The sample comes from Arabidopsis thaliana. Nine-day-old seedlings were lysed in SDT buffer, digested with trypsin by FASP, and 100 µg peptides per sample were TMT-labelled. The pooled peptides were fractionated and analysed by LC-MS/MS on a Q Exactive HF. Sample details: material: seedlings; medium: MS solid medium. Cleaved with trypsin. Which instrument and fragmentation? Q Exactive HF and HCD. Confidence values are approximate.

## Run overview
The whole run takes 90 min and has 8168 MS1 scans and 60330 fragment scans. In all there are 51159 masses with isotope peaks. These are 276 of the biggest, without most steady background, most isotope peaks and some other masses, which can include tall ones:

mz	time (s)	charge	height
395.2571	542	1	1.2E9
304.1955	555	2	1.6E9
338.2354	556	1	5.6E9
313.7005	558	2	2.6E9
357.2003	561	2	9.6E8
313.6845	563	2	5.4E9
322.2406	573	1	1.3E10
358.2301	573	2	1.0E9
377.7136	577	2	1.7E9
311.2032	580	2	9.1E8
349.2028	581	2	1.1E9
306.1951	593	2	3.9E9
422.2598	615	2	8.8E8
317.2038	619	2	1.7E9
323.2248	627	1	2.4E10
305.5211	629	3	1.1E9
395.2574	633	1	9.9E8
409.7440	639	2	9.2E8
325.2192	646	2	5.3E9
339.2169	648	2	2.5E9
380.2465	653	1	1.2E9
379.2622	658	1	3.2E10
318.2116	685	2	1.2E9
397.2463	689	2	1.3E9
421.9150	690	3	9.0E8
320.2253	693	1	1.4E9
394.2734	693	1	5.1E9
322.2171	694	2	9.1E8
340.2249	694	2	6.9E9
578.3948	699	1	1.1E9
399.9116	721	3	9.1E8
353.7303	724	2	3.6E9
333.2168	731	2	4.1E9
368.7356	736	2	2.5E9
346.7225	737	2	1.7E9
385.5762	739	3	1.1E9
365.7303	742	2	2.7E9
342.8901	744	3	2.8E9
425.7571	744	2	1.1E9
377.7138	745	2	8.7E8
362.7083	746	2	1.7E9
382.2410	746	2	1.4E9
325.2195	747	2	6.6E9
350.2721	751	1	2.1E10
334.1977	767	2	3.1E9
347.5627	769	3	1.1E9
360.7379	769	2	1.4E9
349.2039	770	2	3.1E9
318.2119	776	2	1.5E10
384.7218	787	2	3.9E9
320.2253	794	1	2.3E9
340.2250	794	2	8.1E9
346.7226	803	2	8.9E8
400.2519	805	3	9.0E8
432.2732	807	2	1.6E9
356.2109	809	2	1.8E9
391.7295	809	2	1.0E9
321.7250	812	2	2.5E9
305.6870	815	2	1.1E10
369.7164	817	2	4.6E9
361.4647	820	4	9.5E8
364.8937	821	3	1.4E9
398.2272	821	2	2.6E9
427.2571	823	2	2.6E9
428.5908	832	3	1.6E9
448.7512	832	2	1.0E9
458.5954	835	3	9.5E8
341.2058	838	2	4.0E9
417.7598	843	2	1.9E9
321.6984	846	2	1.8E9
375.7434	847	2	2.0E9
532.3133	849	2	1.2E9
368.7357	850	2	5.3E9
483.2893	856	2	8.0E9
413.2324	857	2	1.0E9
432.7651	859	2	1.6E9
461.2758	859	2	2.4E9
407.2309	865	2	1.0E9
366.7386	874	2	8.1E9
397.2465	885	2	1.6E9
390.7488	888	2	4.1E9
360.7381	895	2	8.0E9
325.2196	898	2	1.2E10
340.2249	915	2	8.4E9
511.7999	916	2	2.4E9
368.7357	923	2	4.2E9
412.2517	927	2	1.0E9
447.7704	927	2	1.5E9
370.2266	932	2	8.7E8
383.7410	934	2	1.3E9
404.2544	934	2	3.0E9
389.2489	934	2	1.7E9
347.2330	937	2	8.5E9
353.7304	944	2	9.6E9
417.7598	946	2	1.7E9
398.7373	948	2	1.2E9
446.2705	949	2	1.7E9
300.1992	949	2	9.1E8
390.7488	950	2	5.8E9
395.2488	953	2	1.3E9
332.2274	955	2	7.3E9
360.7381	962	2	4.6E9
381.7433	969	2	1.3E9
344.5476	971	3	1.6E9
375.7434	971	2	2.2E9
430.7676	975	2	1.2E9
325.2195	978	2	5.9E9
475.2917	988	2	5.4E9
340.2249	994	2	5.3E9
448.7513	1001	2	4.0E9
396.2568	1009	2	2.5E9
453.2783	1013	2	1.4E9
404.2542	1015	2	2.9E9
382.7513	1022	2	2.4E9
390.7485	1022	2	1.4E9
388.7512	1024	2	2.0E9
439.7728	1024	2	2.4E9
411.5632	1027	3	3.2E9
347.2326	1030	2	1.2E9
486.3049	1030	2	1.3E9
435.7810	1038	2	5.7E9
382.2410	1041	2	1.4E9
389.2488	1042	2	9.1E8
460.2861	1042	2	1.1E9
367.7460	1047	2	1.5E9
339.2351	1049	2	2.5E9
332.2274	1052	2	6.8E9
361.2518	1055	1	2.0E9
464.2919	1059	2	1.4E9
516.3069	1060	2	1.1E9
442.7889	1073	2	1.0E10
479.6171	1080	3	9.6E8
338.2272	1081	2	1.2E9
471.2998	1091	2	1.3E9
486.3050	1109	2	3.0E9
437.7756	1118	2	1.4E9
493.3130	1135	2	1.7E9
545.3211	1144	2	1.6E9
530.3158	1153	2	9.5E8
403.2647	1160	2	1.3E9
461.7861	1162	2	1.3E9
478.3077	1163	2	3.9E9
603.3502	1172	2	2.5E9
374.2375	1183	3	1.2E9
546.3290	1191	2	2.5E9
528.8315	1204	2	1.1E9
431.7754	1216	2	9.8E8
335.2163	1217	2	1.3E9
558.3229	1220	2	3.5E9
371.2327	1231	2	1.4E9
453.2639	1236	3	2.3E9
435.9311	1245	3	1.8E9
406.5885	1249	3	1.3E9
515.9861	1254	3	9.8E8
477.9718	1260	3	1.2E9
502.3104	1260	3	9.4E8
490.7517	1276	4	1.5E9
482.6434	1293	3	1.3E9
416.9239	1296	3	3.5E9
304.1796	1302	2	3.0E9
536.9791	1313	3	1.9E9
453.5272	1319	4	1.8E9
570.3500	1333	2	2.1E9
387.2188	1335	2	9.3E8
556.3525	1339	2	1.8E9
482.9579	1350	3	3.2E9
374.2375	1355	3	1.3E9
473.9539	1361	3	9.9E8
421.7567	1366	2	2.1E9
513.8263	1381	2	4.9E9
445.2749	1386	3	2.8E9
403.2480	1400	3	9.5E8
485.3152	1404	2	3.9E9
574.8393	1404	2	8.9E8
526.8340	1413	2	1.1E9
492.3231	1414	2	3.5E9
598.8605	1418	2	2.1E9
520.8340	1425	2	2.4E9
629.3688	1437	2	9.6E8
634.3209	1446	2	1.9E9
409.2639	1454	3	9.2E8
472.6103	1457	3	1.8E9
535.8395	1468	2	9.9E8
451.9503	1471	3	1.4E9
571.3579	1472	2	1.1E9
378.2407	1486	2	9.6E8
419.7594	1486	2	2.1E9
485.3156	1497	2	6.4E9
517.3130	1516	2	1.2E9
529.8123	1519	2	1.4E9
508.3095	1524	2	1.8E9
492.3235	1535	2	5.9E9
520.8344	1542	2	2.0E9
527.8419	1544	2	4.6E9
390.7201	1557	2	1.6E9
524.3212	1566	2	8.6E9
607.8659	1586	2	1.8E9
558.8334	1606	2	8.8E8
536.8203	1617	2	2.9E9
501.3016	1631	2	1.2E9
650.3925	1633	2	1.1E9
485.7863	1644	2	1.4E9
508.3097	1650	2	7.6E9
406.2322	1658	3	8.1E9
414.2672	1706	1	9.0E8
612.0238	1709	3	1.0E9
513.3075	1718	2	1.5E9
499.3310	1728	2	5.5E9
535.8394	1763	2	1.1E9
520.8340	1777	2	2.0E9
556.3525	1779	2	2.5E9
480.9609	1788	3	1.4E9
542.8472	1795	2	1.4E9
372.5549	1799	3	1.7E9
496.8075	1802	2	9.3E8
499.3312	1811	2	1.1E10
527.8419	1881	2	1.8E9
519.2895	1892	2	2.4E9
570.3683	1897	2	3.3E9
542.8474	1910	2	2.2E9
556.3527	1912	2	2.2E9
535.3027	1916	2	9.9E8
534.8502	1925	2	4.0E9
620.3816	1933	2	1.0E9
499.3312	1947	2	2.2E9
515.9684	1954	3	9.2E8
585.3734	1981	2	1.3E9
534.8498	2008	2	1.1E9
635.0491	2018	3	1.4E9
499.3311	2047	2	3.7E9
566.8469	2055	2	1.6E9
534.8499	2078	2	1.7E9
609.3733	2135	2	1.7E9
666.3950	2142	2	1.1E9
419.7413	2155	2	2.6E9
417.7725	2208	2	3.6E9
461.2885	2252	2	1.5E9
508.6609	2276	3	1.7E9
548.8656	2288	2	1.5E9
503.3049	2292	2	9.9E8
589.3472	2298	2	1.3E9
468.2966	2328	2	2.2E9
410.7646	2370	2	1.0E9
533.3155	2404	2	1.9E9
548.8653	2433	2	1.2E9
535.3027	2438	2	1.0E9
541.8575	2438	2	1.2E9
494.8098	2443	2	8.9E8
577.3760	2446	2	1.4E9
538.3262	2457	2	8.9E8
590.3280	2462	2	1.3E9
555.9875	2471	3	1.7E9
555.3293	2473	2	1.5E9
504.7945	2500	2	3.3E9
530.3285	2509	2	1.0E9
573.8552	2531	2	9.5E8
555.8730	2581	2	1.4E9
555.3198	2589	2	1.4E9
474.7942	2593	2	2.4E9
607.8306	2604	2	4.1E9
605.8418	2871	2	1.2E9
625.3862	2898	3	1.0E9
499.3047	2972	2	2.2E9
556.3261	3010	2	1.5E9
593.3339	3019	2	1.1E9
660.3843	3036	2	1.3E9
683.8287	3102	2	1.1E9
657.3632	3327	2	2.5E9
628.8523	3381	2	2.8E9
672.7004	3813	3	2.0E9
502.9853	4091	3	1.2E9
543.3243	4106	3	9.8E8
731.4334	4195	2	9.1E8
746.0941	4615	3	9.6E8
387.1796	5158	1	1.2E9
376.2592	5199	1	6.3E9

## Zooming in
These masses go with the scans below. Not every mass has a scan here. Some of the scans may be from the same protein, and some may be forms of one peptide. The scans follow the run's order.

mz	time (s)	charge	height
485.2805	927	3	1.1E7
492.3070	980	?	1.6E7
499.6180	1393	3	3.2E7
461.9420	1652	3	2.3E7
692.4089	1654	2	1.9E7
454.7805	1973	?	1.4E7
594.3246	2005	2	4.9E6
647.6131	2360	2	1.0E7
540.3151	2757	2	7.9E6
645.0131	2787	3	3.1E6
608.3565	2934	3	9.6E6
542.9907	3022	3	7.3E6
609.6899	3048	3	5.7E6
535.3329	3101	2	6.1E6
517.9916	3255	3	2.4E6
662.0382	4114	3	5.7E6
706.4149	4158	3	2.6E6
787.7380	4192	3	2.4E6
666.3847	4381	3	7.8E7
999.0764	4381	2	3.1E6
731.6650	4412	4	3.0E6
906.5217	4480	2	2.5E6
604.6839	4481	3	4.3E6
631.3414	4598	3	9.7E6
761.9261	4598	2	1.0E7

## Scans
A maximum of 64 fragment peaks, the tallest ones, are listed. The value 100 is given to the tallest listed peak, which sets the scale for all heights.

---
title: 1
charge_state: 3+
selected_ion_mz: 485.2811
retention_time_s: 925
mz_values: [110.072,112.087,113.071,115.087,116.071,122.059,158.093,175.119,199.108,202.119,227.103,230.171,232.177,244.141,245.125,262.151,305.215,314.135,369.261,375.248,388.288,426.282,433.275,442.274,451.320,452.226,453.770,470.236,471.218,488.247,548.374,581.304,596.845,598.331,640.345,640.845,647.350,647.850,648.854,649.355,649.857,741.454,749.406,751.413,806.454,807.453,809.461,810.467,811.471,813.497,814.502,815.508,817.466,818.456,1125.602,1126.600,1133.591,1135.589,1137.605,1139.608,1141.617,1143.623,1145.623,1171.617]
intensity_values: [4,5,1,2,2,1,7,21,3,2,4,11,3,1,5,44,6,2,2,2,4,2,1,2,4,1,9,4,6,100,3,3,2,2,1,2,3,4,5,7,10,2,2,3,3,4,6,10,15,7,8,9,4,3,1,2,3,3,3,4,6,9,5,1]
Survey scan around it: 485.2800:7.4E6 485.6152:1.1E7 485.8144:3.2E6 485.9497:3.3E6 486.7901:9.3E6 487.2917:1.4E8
Suggested sequence: [+304.2071]-K[+304.2071]NDPESR 98%
From: TLC domain-containing protein At5g14285 (At5g14285, Q8GYK7)
Peak identities: 112.087 -> imm R-NH3, 158.093 -> y_1-NH3, 175.119 -> y_1, 199.108 -> int. PE-CO, 227.103 -> int. PE, 244.141 -> y_2-H2O, 245.125 -> y_2-NH3, 262.151 -> y_2, 305.215 -> cleaved tag, 314.135 -> int. PES, 369.261 -> b_1(2+), 426.282 -> b_2(2+), 470.236 -> y_4-H2O, 471.218 -> y_4-NH3, 488.247 -> y_4, 596.845 -> b_5(2+)

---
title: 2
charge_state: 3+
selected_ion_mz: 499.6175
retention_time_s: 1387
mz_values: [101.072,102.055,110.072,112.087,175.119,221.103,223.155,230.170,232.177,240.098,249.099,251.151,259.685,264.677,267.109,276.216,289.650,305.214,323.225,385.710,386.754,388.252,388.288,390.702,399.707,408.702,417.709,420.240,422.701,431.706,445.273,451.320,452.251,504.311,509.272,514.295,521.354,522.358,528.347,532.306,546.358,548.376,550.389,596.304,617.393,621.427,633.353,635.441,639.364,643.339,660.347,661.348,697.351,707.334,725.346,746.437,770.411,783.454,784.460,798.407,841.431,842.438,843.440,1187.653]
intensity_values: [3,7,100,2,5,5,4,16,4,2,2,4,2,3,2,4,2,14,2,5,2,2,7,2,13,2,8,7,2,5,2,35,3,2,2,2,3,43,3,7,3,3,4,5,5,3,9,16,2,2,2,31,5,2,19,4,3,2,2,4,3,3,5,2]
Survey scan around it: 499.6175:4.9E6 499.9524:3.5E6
Suggested sequence: [+304.2071]-M[+15.9949]GSEHLAK[+304.2071] 99%
From: Phragmoplastin DRP1A (DRP1A, P42697)
Peak identities: 102.055 -> imm E, 110.072 -> imm H, 223.155 -> int. HL-CO, 249.099 -> int. EH-H2O, 251.151 -> int. HL, 267.109 -> int. EH, 305.214 -> cleaved tag, 386.754 -> y_4(2+), 422.701 -> b_5-H2O(2+), 431.706 -> b_5(2+), 445.273 -> b_2-CH4SO, 451.320 -> y_1, 452.251 -> b_1, 509.272 -> b_2, 514.295 -> y_7-H2O(2+), 522.358 -> y_2, 532.306 -> b_3-CH4SO, 596.304 -> b_3, 635.441 -> y_3, 661.348 -> b_4-CH4SO, 697.351 -> a_4, 707.334 -> b_4-H2O, 725.346 -> b_4, 798.407 -> b_5-CH4SO

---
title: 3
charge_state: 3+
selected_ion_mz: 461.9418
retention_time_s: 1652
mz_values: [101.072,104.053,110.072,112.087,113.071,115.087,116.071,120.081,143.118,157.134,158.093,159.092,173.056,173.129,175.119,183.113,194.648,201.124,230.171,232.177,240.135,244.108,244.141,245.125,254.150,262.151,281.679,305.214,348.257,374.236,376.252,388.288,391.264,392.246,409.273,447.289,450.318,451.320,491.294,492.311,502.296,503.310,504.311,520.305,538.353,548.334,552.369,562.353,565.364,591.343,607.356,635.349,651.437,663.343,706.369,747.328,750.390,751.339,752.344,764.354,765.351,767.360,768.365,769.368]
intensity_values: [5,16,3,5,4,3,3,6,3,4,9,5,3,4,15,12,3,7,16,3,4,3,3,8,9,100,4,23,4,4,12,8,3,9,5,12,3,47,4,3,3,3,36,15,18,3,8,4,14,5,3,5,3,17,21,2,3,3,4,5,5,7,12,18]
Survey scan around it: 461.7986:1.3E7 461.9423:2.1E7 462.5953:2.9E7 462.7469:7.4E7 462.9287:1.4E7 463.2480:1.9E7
Suggested sequence: [+304.2071]-SQADINK[+304.2071] 98%
From: Phragmoplastin DRP1A (DRP1A, P42697) (or a close relative)
Peak identities: 101.072 -> imm Q, 305.214 -> cleaved tag, 392.246 -> b_1, 451.320 -> y_1, 492.311 -> a_2, 502.296 -> b_2-H2O, 520.305 -> b_2, 548.334 -> y_2-NH3, 565.364 -> y_2, 591.343 -> b_3, 706.369 -> b_4

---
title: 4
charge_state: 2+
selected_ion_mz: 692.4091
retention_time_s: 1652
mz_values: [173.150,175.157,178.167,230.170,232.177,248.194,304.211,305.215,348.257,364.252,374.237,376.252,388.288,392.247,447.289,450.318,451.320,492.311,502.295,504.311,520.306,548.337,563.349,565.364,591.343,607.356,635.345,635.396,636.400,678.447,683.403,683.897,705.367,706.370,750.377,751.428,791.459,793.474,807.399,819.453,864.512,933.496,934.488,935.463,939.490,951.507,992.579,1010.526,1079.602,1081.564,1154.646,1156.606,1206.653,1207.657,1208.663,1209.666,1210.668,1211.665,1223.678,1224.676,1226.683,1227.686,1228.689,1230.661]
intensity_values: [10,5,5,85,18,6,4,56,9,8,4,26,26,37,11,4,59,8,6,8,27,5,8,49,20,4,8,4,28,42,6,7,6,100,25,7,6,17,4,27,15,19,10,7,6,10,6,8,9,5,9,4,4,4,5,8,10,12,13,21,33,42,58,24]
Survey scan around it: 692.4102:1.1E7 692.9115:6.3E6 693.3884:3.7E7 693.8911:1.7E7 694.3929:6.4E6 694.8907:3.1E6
Same neutral mass as scan 3, at another charge and at about the same time. The peaks in common include that scan's b_1, b_2, b_3, b_4, y_1 and y_2.
Suggested sequence: [+304.2071]-SQADINK[+304.2071] 99%
From: Phragmoplastin DRP1A (DRP1A, P42697) (or a close relative)
Peak identities: 305.215 -> cleaved tag, 364.252 -> a_1, 392.247 -> b_1, 451.320 -> y_1, 492.311 -> a_2, 502.295 -> b_2-H2O, 520.306 -> b_2, 548.337 -> y_2-NH3, 563.349 -> a_3, 565.364 -> y_2, 591.343 -> b_3, 678.447 -> y_3, 683.403 -> parent-H2O(2+), 683.897 -> parent-NH3(2+), 706.370 -> b_4, 791.459 -> a_5, 793.474 -> y_4, 819.453 -> b_5, 864.512 -> y_5, 933.496 -> b_6, 992.579 -> y_6
Further peaks fit a co-eluting peptide: [+304.2071]-AAGMDGQK[+304.2071] (2+), giving 447.289 -> b_2, 504.311 -> b_3, 636.400 -> y_3, 750.377 -> b_5, 751.428 -> y_4, 807.399 -> b_6, 935.463 -> b_7, 939.490 -> y_6, 1010.526 -> y_7

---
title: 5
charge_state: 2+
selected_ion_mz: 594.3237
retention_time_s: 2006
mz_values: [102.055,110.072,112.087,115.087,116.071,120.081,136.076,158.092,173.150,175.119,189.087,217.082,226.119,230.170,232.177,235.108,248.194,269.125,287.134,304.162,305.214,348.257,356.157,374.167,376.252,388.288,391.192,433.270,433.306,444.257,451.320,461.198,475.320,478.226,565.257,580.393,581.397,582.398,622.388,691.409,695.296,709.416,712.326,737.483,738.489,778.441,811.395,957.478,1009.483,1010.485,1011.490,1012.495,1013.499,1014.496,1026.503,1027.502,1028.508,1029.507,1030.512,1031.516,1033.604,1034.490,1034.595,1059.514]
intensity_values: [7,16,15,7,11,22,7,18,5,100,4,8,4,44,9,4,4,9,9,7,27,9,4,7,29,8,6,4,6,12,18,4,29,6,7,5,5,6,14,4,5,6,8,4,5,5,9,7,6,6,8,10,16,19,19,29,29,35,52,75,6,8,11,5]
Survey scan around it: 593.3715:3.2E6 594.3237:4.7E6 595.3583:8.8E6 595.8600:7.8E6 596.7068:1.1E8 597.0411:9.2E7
Suggested sequence: [+304.2071]-AVFSSSER isolated at M+1 99%
From: TLC domain-containing protein At5g14285 (At5g14285, Q8GYK7)
Peak identities: 102.055 -> imm E, 112.087 -> imm R-NH3, 120.081 -> imm F, 158.092 -> y_1-NH3, 175.119 -> y_1, 287.134 -> y_2-NH3, 304.162 -> y_2, 305.214 -> cleaved tag, 348.257 -> a_1, 374.167 -> y_3-NH3, 376.252 -> b_1, 391.192 -> y_3, 461.198 -> y_4-NH3, 475.320 -> b_2, 478.226 -> y_4, 565.257 -> y_5, 622.388 -> b_3, 691.409 -> b_4-H2O, 695.296 -> y_6-NH3, 709.416 -> b_4, 712.326 -> y_6, 778.441 -> b_5-H2O, 811.395 -> y_7

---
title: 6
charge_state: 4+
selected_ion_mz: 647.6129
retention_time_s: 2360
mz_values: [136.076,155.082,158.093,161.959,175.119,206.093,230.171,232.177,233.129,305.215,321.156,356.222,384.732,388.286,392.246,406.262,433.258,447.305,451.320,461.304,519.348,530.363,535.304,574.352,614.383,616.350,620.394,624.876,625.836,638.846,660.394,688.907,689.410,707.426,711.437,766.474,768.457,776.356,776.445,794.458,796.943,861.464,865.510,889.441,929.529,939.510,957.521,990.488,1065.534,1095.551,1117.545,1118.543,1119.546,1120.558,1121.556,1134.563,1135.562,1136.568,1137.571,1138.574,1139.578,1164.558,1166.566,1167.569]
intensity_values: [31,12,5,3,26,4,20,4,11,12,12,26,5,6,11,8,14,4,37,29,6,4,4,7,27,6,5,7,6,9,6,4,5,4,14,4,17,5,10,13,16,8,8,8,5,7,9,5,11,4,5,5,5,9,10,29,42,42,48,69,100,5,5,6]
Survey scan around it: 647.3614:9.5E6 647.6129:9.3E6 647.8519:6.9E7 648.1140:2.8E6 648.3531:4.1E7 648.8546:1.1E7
Suggested sequence: [+304.2071]-SPK[+304.2071]PETAGTDEPGPYK[+304.2071] isolated at M+1 99%
From: Protein TIC 56, chloroplastic (TIC56, Q7Y1W1)
Peak identities: 136.076 -> imm Y, 305.215 -> cleaved tag, 356.222 -> y_3(2+), 384.732 -> y_4(2+), 392.246 -> b_1, 433.258 -> y_5(2+), 451.320 -> y_1, 461.304 -> b_3(2+), 574.352 -> b_5(2+), 614.383 -> y_2, 624.876 -> b_6(2+), 660.394 -> b_7(2+), 688.907 -> b_8(2+), 689.410 -> b_8(2+)+i, 711.437 -> y_3, 768.457 -> y_4, 796.943 -> b_10(2+), 861.464 -> b_11(2+), 865.510 -> y_5

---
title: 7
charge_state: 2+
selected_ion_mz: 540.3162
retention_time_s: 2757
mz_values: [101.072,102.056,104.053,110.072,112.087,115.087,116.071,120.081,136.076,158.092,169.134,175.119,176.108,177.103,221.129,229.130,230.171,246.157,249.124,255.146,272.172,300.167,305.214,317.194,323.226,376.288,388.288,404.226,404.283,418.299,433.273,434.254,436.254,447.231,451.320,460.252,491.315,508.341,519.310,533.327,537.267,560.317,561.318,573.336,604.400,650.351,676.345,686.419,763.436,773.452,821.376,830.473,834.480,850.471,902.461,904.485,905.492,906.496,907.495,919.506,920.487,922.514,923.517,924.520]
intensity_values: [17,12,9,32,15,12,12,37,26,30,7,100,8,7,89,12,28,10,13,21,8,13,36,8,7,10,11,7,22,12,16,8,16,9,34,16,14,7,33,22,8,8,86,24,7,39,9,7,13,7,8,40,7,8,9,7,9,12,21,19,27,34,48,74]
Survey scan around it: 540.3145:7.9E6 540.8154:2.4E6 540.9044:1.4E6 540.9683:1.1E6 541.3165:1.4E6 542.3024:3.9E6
Suggested sequence: [+304.2071]-VDMIAAR 99%
From: Phragmoplastin DRP1A (DRP1A, P42697) (or a close relative)
Peak identities: 104.053 -> imm M, 112.087 -> imm R-NH3, 158.092 -> y_1-NH3, 175.119 -> y_1, 229.130 -> y_2-NH3, 246.157 -> y_2, 300.167 -> y_3-NH3, 305.214 -> cleaved tag, 317.194 -> y_3, 376.288 -> a_1, 404.283 -> b_1, 491.315 -> a_2, 519.310 -> b_2, 561.318 -> y_5, 650.351 -> b_3, 676.345 -> y_6, 763.436 -> b_4, 834.480 -> b_5

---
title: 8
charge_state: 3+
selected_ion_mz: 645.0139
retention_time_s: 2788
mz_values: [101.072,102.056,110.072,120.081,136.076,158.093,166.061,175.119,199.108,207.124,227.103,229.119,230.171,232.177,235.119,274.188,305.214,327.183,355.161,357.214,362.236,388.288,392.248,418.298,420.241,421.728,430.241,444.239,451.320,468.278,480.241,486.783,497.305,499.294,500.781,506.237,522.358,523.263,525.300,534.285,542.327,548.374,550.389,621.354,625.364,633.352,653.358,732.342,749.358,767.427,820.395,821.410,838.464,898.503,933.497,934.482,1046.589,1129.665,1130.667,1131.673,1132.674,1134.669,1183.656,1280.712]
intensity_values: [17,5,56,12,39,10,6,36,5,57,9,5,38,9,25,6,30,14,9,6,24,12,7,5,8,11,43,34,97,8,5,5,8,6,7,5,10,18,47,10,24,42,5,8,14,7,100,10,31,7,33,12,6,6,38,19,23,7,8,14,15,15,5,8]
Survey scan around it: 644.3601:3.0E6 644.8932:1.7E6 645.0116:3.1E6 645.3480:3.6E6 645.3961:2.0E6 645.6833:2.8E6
Suggested sequence: [+304.2071]-GYQPHLIAPEQGYR 99%
From: Phragmoplastin DRP1A (DRP1A, P42697) (or a close relative)
Peak identities: 101.072 -> imm Q, 102.056 -> imm E, 110.072 -> imm H, 136.076 -> imm Y, 158.093 -> y_1-NH3, 175.119 -> y_1, 199.108 -> int. PE-CO, 207.124 -> int. PH-CO, 227.103 -> int. PE, 235.119 -> int. PH, 305.214 -> cleaved tag, 355.161 -> int. PEQ, 362.236 -> b_1, 444.239 -> b_5(2+), 497.305 -> a_2, 500.781 -> b_6(2+), 506.237 -> y_4-NH3, 523.263 -> y_4, 525.300 -> b_2, 625.364 -> a_3, 653.358 -> b_3, 749.358 -> y_6, 820.395 -> y_7

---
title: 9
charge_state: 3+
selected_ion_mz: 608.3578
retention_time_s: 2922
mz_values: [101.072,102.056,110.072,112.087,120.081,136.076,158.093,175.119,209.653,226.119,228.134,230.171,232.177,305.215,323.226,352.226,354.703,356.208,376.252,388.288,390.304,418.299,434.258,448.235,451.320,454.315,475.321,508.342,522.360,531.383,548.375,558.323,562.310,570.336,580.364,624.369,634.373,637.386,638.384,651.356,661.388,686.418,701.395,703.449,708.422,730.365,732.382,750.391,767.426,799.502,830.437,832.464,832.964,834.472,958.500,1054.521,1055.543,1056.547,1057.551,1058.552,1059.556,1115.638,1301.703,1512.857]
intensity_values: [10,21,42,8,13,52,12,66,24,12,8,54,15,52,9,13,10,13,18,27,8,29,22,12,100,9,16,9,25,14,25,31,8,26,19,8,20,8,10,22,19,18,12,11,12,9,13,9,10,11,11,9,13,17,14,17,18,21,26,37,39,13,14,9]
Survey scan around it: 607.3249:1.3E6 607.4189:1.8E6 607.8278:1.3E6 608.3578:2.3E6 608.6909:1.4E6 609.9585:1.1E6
Suggested sequence: [+304.2071]-RLELPSDADAK[+304.2071] 65%
From: 21.7 kDa class VI heat shock protein (HSP21.7, Q9FIT9), if the peptide is right
Peak identities: 102.056 -> imm E, 112.087 -> imm R-NH3, 305.215 -> cleaved tag, 352.226 -> b_3(2+), 451.320 -> y_1, 522.360 -> y_2, 558.323 -> b_7(2+), 637.386 -> y_3, 651.356 -> b_9(2+), 686.418 -> b_3-NH3, 703.449 -> b_3, 708.422 -> y_4, 799.502 -> b_4-NH3, 1115.638 -> b_7, 1301.703 -> b_9

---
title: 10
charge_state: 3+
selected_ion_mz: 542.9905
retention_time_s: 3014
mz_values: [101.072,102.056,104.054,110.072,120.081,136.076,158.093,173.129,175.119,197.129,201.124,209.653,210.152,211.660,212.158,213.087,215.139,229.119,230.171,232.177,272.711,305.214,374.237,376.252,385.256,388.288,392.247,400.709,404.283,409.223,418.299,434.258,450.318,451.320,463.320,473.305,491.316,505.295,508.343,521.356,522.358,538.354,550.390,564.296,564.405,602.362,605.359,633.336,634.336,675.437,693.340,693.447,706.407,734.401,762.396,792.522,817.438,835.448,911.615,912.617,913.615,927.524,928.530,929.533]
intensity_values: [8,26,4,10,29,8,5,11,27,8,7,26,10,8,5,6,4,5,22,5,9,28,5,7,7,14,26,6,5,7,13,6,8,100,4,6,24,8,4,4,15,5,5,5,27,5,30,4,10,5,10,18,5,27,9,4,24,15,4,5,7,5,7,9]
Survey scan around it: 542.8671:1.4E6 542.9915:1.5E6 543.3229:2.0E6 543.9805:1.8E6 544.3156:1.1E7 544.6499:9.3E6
Suggested sequence: [+304.2071]-SVNETVELK[+304.2071] 99%
From: Phragmoplastin DRP1A (DRP1A, P42697)
Peak identities: 102.056 -> imm E, 305.214 -> cleaved tag, 392.247 -> b_1, 451.320 -> y_1, 463.320 -> a_2, 473.305 -> b_2-H2O, 491.316 -> b_2, 564.405 -> y_2, 605.359 -> b_3, 675.437 -> y_3-H2O, 693.447 -> y_3, 706.407 -> a_4, 734.401 -> b_4, 792.522 -> y_4, 817.438 -> b_5-H2O, 835.448 -> b_5

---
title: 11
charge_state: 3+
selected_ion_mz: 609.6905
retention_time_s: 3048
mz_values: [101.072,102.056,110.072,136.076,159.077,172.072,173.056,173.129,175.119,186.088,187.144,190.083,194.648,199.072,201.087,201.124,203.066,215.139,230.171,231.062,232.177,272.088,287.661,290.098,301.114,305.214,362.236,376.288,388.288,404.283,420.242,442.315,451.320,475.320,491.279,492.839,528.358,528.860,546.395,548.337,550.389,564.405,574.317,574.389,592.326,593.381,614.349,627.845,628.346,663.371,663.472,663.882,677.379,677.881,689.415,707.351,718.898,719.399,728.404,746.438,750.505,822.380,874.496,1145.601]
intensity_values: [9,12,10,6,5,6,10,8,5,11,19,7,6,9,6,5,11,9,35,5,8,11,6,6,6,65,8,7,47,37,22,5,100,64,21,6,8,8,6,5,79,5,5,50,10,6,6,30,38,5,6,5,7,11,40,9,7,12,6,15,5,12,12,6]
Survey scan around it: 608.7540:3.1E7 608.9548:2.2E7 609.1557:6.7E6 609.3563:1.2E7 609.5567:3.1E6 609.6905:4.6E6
Suggested sequence: [+304.2071]-VAVDGQSDSIVK[+304.2071] isolated at M+1 99%
From: Phragmoplastin DRP1A (DRP1A, P42697)
Peak identities: 101.072 -> imm Q, 173.056 -> int. DG, 173.129 -> int. SI-CO, 186.088 -> int. GQ, 201.124 -> int. SI, 203.066 -> int. SD, 272.088 -> int. SDS-H2O, 290.098 -> int. SDS, 301.114 -> int. DGQ, 305.214 -> cleaved tag, 376.288 -> a_1, 404.283 -> b_1, 451.320 -> y_1, 475.320 -> b_2, 546.395 -> a_3, 550.389 -> y_2, 574.389 -> b_3, 663.472 -> y_3, 689.415 -> b_4, 746.438 -> b_5, 750.505 -> y_4, 874.496 -> b_6

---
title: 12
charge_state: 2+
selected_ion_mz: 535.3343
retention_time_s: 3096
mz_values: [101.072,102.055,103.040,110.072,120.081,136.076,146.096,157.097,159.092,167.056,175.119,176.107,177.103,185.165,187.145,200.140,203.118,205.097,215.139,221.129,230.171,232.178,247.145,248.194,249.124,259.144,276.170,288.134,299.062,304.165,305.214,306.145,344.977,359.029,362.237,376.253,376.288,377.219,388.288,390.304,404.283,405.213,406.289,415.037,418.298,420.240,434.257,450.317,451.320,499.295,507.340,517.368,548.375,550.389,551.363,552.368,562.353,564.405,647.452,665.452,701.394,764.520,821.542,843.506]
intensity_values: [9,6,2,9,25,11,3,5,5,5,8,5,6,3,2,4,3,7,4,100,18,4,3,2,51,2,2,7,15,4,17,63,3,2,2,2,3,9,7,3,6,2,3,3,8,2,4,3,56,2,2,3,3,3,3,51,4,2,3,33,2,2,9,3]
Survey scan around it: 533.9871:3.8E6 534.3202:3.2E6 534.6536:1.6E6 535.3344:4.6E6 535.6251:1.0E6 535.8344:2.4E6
Suggested sequence: TFGVLTK[+304.2071] 95%
From: Phragmoplastin DRP1A (DRP1A, P42697) (or a close relative)
Peak identities: 120.081 -> imm F, 157.097 -> int. GV, 177.103 -> int. FG-CO, 187.145 -> int. LT-CO, 205.097 -> int. FG, 215.139 -> int. LT, 221.129 -> a_2, 249.124 -> b_2, 288.134 -> b_3-H2O, 304.165 -> int. FGV, 305.214 -> cleaved tag, 306.145 -> b_3, 377.219 -> a_4, 405.213 -> b_4, 451.320 -> y_1, 552.368 -> y_2, 665.452 -> y_3, 764.520 -> y_4, 821.542 -> y_5

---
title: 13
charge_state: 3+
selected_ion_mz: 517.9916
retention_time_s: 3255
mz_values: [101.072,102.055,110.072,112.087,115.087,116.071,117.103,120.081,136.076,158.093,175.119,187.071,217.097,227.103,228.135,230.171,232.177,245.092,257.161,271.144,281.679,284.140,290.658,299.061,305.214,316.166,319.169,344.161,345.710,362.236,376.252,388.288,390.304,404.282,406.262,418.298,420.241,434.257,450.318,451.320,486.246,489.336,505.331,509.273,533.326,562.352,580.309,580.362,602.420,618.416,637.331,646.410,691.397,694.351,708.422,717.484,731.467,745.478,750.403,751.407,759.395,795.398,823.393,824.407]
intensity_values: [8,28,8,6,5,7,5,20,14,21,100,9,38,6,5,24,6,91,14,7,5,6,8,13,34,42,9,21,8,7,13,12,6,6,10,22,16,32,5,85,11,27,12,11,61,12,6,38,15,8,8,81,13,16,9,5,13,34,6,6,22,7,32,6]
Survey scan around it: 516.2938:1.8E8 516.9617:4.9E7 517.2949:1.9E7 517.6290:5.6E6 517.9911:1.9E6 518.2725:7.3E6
Suggested sequence: [+304.2071]-EVLVVQEK[+304.2071] 99%
From: Nudix hydrolase 2 (NUDT2, Q94B74) (or a close relative)
Peak identities: 101.072 -> imm Q, 102.055 -> imm E, 281.679 -> y_2-H2O(2+), 305.214 -> cleaved tag, 345.710 -> y_3-H2O(2+), 406.262 -> a_1, 434.257 -> b_1, 451.320 -> y_1, 505.331 -> a_2, 533.326 -> b_2, 562.352 -> y_2-H2O, 580.362 -> y_2, 618.416 -> a_3, 646.410 -> b_3, 691.397 -> y_3-NH3, 708.422 -> y_3, 717.484 -> a_4, 745.478 -> b_4

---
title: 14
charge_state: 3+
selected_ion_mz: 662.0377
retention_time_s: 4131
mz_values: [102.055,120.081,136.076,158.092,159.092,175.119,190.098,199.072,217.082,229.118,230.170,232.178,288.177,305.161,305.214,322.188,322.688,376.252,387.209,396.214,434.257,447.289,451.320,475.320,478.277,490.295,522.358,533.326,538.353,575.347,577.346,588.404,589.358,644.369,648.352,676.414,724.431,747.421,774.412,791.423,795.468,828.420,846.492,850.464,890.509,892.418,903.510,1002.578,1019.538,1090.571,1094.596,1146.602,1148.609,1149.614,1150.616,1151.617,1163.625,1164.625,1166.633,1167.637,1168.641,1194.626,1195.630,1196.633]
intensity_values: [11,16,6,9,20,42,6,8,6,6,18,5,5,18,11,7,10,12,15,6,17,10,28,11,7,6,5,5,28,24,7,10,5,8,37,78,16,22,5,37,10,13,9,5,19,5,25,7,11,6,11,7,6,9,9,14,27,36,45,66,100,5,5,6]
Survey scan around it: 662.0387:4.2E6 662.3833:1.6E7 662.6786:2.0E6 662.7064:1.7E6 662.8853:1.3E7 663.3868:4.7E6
Suggested sequence: [+304.2071]-AAQSEIDAVAWSK[+304.2071] 99%
From: Phragmoplastin DRP1A (DRP1A, P42697)
Peak identities: 102.055 -> imm E, 159.092 -> imm W, 305.214 -> cleaved tag, 376.252 -> b_1, 447.289 -> b_2, 451.320 -> y_1, 538.353 -> y_2, 575.347 -> b_3, 644.369 -> b_4-H2O, 724.431 -> y_3, 791.423 -> b_5, 795.468 -> y_4, 1019.538 -> b_7, 1090.571 -> b_8
Further peaks fit a co-eluting peptide: [+304.2071]-EVDVVGVFR (2+), giving 175.119 -> y_1, 322.188 -> y_2, 478.277 -> y_4, 533.326 -> b_2, 577.346 -> y_5, 648.352 -> b_3, 676.414 -> y_6, 747.421 -> b_4, 846.492 -> b_5, 890.509 -> y_8, 903.510 -> b_6, 1002.578 -> b_7

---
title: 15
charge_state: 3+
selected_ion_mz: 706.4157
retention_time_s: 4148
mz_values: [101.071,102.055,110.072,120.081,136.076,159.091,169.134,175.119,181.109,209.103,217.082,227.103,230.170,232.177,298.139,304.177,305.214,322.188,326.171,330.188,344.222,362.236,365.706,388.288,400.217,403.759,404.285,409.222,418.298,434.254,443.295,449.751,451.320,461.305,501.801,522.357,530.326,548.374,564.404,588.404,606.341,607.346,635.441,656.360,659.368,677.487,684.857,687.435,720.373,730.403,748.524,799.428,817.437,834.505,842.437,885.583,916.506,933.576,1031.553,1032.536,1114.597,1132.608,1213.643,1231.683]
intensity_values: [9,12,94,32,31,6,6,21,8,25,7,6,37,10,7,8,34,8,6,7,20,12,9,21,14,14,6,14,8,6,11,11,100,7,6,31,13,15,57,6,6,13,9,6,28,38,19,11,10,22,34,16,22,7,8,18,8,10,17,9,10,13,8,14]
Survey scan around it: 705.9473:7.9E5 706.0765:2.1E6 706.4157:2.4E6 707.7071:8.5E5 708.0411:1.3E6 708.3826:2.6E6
Suggested sequence: [+304.2071]-GPAEASVDTVHAILK[+304.2071] isolated at M+1 99%
From: Phragmoplastin DRP1A (DRP1A, P42697)
Peak identities: 102.055 -> imm E, 110.072 -> imm H, 181.109 -> int. HA-CO, 209.103 -> int. HA, 217.082 -> int. DT, 298.139 -> int. PAE, 305.214 -> cleaved tag, 322.188 -> int. HAI, 362.236 -> b_1, 409.222 -> int. TVHA, 443.295 -> y_5(2+), 451.320 -> y_1, 530.326 -> b_3, 564.404 -> y_2, 659.368 -> b_4, 677.487 -> y_3, 684.857 -> b_11(2+), 720.373 -> b_12(2+), 730.403 -> b_5, 748.524 -> y_4, 799.428 -> b_6-H2O, 817.437 -> b_6, 885.583 -> y_5, 916.506 -> b_7, 1213.643 -> b_10-H2O

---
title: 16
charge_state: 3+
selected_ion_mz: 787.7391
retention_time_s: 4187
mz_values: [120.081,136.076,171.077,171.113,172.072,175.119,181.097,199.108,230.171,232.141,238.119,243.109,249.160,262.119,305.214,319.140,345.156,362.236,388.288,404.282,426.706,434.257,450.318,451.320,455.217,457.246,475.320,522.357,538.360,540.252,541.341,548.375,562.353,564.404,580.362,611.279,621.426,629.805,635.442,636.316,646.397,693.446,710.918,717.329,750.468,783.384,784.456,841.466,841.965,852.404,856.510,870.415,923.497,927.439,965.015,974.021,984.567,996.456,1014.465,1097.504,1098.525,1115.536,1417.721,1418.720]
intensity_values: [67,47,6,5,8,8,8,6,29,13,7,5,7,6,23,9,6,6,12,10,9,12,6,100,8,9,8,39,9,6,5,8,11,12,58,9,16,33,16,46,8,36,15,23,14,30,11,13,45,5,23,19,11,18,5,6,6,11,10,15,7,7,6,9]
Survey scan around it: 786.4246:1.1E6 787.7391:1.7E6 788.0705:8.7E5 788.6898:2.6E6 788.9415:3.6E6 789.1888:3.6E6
Suggested sequence: unassigned

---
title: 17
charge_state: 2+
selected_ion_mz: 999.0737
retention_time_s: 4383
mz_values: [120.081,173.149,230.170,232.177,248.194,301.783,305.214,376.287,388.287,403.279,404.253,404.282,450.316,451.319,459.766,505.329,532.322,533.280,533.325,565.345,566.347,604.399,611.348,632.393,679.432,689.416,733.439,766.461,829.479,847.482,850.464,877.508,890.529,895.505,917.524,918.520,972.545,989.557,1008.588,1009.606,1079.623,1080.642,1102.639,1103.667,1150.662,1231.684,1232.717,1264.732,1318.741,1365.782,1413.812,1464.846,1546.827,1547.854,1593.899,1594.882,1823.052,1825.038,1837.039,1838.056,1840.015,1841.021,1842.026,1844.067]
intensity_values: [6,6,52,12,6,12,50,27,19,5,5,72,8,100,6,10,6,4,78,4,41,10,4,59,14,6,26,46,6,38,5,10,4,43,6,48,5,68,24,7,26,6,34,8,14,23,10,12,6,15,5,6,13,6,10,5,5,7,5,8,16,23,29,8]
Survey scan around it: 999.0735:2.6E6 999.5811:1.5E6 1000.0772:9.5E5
Suggested sequence: [+304.2071]-VEVTNAAIESLDK[+304.2071] 99%
From: Phragmoplastin DRP1A (DRP1A, P42697)
Peak identities: 305.214 -> cleaved tag, 376.287 -> a_1, 404.282 -> b_1, 451.319 -> y_1, 505.329 -> a_2, 533.325 -> b_2, 566.347 -> y_2, 604.399 -> a_3, 632.393 -> b_3, 679.432 -> y_3, 733.439 -> b_4, 766.461 -> y_4, 829.479 -> b_5-H2O, 847.482 -> b_5, 890.529 -> a_6, 895.505 -> y_5, 918.520 -> b_6, 989.557 -> b_7, 1008.588 -> y_6, 1079.623 -> y_7, 1102.639 -> b_8, 1150.662 -> y_8, 1231.684 -> b_9, 1546.827 -> b_12

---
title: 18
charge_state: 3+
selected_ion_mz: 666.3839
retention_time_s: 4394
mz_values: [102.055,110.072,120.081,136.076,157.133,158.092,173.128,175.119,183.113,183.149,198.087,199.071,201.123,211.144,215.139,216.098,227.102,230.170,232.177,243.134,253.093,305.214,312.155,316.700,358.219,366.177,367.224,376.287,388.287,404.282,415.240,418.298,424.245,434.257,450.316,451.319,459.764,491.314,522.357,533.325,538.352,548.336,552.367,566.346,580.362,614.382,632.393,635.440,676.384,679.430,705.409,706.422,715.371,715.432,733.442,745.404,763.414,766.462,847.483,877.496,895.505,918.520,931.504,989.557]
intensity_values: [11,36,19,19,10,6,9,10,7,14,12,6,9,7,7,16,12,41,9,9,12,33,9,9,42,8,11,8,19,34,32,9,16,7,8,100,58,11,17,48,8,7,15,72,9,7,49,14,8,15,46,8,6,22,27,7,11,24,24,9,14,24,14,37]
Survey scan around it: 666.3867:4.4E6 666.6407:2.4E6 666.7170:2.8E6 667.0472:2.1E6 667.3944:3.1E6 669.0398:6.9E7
Same neutral mass as scan 17, at another charge and at about the same time. Recurring here: scan 17's b_5, b_6, b_7, y_1, y_2, y_3, y_4 and y_5.
Suggested sequence: [+304.2071]-VEVTNAAIESLDK[+304.2071] 99%
From: Phragmoplastin DRP1A (DRP1A, P42697)
Peak identities: 102.055 -> imm E, 173.128 -> int. VT-CO, 183.113 -> int. VT-H2O, 198.087 -> int. TN-H2O, 201.123 -> int. VT, 215.139 -> int. IE-CO, 216.098 -> int. TN, 243.134 -> int. IE, 305.214 -> cleaved tag, 376.287 -> a_1, 404.282 -> b_1, 451.319 -> y_1, 533.325 -> b_2, 548.336 -> y_2-H2O, 566.346 -> y_2, 614.382 -> b_3-H2O, 632.393 -> b_3, 679.430 -> y_3, 715.432 -> b_4-H2O, 733.442 -> b_4, 766.462 -> y_4, 847.483 -> b_5, 877.496 -> y_5-H2O, 895.505 -> y_5, 918.520 -> b_6, 989.557 -> b_7

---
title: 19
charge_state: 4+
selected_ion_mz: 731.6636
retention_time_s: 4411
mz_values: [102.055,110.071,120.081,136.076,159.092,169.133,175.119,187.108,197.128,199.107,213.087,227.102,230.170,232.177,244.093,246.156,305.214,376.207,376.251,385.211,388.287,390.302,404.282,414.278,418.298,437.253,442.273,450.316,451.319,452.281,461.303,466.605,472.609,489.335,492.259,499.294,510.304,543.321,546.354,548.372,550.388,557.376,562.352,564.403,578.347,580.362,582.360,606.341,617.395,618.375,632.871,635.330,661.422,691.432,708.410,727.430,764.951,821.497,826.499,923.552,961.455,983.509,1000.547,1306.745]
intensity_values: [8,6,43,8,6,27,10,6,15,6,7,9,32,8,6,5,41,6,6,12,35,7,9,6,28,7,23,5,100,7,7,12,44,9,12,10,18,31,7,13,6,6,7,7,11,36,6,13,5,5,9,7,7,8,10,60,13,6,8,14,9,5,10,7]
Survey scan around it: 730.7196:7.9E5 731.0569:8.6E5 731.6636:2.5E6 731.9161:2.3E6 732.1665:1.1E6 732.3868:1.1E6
Suggested sequence: [+304.2071]-HTPEVDK[+304.2071]LLNEDPVFEK[+304.2071] isolated at M+1 45%; or [+304.2071]-HTPEVDK[+304.2071]ILNEDPVFEK[+304.2071] isolated at M+1 45%; or [+304.2071]-HTPEVDK[+304.2071]LLN[+0.9840]EDPVFEK[+304.2071] 5%
From: Protein TIC 56, chloroplastic (TIC56, Q7Y1W1)
Peak identities under the best match: 102.055 -> imm E, 110.071 -> imm H, 120.081 -> imm F, 169.133 -> int. PV-CO, 197.128 -> int. PV, 199.107 -> int. TP, 213.087 -> int. DP, 227.102 -> int. PE, 244.093 -> int. NE, 305.214 -> cleaved tag, 376.207 -> b_4-H2O(2+), 385.211 -> b_4(2+), 414.278 -> a_1, 442.273 -> b_1, 451.319 -> y_1, 472.609 -> b_7(3+), 492.259 -> b_6(2+), 510.304 -> b_8(3+), 543.321 -> b_2, 562.352 -> y_2-H2O, 580.362 -> y_2, 661.422 -> int. DK[+304.2071]L, 708.410 -> b_7(2+), 727.430 -> y_3, 764.951 -> b_8(2+), 821.497 -> b_9(2+), 826.499 -> y_4, 923.552 -> y_5, 983.509 -> b_6, 1000.547 -> b_12(2+)

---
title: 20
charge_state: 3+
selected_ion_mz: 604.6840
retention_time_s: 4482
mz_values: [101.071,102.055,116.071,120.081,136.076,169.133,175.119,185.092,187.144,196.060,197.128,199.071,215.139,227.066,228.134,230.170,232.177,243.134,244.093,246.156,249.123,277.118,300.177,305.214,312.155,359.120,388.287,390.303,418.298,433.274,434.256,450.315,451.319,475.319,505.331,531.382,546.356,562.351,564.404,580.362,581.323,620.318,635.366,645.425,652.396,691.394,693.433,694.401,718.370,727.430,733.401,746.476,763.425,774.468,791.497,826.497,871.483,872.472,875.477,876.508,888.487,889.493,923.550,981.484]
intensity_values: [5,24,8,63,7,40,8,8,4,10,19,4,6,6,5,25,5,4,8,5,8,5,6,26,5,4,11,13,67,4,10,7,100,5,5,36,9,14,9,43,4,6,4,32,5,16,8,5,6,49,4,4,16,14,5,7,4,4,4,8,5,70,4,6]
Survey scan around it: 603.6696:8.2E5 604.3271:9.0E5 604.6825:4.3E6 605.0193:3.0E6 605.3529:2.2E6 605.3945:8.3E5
Suggested sequence: [+304.2071]-LLNEDPVFEK[+304.2071] 50%; or [+304.2071]-ILNEDPVFEK[+304.2071] 50%
Mass alone cannot separate the I and L versions.
From: Protein TIC 56, chloroplastic (TIC56, Q7Y1W1)
Peak identities under the best match: 102.055 -> imm E, 120.081 -> imm F, 169.133 -> int. PV-CO, 197.128 -> int. PV, 228.134 -> int. LN, 244.093 -> int. NE, 249.123 -> int. FE-CO, 277.118 -> int. FE, 305.214 -> cleaved tag, 312.155 -> int. DPV, 359.120 -> int. NED, 390.303 -> a_1, 418.298 -> b_1, 451.319 -> y_1, 531.382 -> b_2, 562.351 -> y_2-H2O, 580.362 -> y_2, 645.425 -> b_3, 727.430 -> y_3, 746.476 -> a_4, 774.468 -> b_4, 826.497 -> y_4, 871.483 -> b_5-H2O, 872.472 -> b_5-NH3, 889.493 -> b_5, 923.550 -> y_5

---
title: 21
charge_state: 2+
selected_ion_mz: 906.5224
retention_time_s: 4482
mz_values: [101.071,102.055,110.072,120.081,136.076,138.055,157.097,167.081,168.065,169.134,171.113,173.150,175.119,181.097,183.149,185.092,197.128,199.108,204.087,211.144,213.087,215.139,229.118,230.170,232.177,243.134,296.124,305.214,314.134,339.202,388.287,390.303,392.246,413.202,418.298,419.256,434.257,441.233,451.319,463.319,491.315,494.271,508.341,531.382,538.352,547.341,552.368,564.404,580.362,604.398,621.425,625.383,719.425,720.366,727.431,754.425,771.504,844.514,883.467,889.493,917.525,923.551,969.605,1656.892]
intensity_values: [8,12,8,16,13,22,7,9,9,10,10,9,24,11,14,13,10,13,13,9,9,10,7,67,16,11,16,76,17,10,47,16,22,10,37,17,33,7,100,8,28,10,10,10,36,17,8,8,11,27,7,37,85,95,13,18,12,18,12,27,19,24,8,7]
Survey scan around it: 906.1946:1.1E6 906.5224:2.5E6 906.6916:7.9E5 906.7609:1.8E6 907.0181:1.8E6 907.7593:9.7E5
Suggested sequence: [+304.2071]-LLNEDPVFEK[+304.2071] 50%; or [+304.2071]-ILNEDPVFEK[+304.2071] 50%
Mass alone cannot separate the I and L versions.
From: Protein TIC 56, chloroplastic (TIC56, Q7Y1W1)
Peak identities under the best match: 102.055 -> imm E, 120.081 -> imm F, 305.214 -> cleaved tag, 390.303 -> a_1, 418.298 -> b_1, 451.319 -> y_1, 531.382 -> b_2, 580.362 -> y_2, 727.431 -> y_3, 889.493 -> b_5, 923.551 -> y_5

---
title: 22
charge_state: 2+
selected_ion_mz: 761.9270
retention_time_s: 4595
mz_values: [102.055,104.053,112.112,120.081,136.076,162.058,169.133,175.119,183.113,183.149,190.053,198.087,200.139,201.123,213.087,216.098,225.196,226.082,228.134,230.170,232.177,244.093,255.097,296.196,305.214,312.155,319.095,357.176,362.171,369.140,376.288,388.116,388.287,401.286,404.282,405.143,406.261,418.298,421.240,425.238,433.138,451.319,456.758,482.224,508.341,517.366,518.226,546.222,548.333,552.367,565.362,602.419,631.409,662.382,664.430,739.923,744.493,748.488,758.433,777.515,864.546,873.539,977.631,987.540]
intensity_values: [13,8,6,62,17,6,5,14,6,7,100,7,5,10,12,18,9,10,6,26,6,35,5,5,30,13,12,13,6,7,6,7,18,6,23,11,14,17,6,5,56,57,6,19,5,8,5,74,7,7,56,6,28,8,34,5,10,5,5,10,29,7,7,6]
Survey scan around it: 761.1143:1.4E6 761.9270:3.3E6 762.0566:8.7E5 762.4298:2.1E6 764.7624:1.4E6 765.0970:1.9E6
Suggested sequence: [+42.0106]-M[+15.9949]ENLISLVNK[+304.2071] 99%
From: Phragmoplastin DRP1A (DRP1A, P42697)
Peak identities: 102.055 -> imm E, 104.053 -> imm M, 162.058 -> a_1, 183.113 -> int. IS-H2O, 190.053 -> b_1, 200.139 -> int. NL-CO, 201.123 -> int. IS, 216.098 -> int. EN-CO, 226.082 -> int. EN-H2O, 228.134 -> int. NL, 244.093 -> int. EN, 255.097 -> b_2-CH4SO, 305.214 -> cleaved tag, 319.095 -> b_2, 357.176 -> int. ENL, 369.140 -> b_3-CH4SO, 405.143 -> a_3, 433.138 -> b_3, 451.319 -> y_1, 482.224 -> b_4-CH4SO, 518.226 -> a_4, 546.222 -> b_4, 548.333 -> y_2-NH3, 565.362 -> y_2, 664.430 -> y_3, 777.515 -> y_4, 864.546 -> y_5, 977.631 -> y_6

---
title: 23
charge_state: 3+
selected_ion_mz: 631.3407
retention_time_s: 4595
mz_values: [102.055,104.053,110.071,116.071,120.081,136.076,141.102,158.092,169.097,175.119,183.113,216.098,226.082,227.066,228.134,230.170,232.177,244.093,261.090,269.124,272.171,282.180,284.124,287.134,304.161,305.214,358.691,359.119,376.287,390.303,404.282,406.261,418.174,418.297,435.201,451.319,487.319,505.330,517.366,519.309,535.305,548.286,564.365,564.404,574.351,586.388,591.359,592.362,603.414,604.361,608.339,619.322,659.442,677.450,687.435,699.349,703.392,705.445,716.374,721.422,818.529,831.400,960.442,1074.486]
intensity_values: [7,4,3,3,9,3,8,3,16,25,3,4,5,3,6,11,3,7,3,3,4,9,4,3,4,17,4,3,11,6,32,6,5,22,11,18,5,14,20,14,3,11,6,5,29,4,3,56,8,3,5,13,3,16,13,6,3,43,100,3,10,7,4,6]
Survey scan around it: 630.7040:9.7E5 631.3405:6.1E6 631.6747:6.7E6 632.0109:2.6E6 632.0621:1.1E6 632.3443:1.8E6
Suggested sequence: [+304.2071]-LSSLLNEDPAIMER 99%
From: Phragmoplastin DRP1A (DRP1A, P42697)
Peak identities: 102.055 -> imm E, 104.053 -> imm M, 141.102 -> int. PA-CO, 158.092 -> y_1-NH3, 169.097 -> int. PA, 175.119 -> y_1, 216.098 -> int. NE-CO, 226.082 -> int. NE-H2O, 228.134 -> int. LN, 244.093 -> int. NE, 261.090 -> int. ME, 282.180 -> int. PAI, 284.124 -> int. DPA, 287.134 -> y_2-NH3, 304.161 -> y_2, 305.214 -> cleaved tag, 358.691 -> y_6(2+), 359.119 -> int. NED, 390.303 -> a_1, 418.174 -> y_3-NH3, 418.297 -> b_1, 435.201 -> y_3, 487.319 -> b_2-H2O, 505.330 -> b_2, 548.286 -> y_4, 564.365 -> a_3, 574.351 -> b_3-H2O, 592.362 -> b_3, 619.322 -> y_5, 677.450 -> a_4, 687.435 -> b_4-H2O, 699.349 -> y_6-NH3, 705.445 -> b_4, 716.374 -> y_6, 818.529 -> b_5, 831.400 -> y_7, 960.442 -> y_8, 1074.486 -> y_9

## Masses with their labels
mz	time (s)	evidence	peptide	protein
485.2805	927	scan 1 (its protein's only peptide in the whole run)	[+304.2071]-K[+304.2071]NDPESR	At5g14285 (rests on one peptide)
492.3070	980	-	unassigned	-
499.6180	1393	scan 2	[+304.2071]-M[+15.9949]GSEHLAK[+304.2071]	DRP1A
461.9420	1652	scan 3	[+304.2071]-SQADINK[+304.2071]	DRP1A (or a close relative)
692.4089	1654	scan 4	[+304.2071]-SQADINK[+304.2071]	DRP1A (or a close relative)
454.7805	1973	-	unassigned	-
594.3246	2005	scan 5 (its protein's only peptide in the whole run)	[+304.2071]-AVFSSSER isolated at M+1	At5g14285 (rests on one peptide)
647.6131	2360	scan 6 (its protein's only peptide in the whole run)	[+304.2071]-SPK[+304.2071]PETAGTDEPGPYK[+304.2071] isolated at M+1	TIC56 (rests on one peptide)
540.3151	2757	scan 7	[+304.2071]-VDMIAAR	DRP1A (or a close relative)
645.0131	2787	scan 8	[+304.2071]-GYQPHLIAPEQGYR	DRP1A (or a close relative)
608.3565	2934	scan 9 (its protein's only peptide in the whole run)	[+304.2071]-RLELPSDADAK[+304.2071] (uncertain)	HSP21.7, if the peptide is right (rests on one peptide)
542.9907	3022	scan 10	[+304.2071]-SVNETVELK[+304.2071]	DRP1A
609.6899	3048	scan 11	[+304.2071]-VAVDGQSDSIVK[+304.2071] isolated at M+1	DRP1A
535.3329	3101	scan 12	TFGVLTK[+304.2071]	DRP1A (or a close relative)
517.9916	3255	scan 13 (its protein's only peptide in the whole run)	[+304.2071]-EVLVVQEK[+304.2071]	NUDT2 (or a close relative) (rests on one peptide)
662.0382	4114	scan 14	[+304.2071]-AAQSEIDAVAWSK[+304.2071]	DRP1A
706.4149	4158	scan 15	[+304.2071]-GPAEASVDTVHAILK[+304.2071] isolated at M+1	DRP1A
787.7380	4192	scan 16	unassigned	-
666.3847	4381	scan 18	[+304.2071]-VEVTNAAIESLDK[+304.2071]	DRP1A
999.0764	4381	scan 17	[+304.2071]-VEVTNAAIESLDK[+304.2071]	DRP1A
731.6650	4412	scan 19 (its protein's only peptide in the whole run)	[+304.2071]-HTPEVDK[+304.2071]LLNEDPVFEK[+304.2071] isolated at M+1 (I or L uncertain)	TIC56 (rests on one peptide)
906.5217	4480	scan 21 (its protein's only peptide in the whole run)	[+304.2071]-LLNEDPVFEK[+304.2071] (I or L uncertain)	TIC56 (rests on one peptide)
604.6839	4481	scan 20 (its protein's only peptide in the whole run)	[+304.2071]-LLNEDPVFEK[+304.2071] (I or L uncertain)	TIC56 (rests on one peptide)
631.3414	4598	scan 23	[+304.2071]-LSSLLNEDPAIMER	DRP1A
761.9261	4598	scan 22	[+42.0106]-M[+15.9949]ENLISLVNK[+304.2071]	DRP1A

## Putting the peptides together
- Scans 1 and 5: 2 peptides of TLC domain-containing protein At5g14285 (At5g14285, Q8GYK7). These scans cover residues 63-70 and 157-163 of its 254 residues.
- Scans 2, 3, 4, 7, 8, 10, 11, 12, 14, 15, 17, 18, 22 and 23: 12 peptides of Phragmoplastin DRP1A (DRP1A, P42697). These scans cover residues 1-10, 149-160, 206-212, 244-250, 252-258, 278-285, 395-408, 420-434, 440-448, 455-467, 572-585 and 598-610 of its 610 residues. 4 of the peptides could also come from a close relative.
- Scans 6, 19, 20 and 21: 3 peptides of Protein TIC 56, chloroplastic (TIC56, Q7Y1W1). These scans cover residues 53-68 and 86-102 of its 527 residues.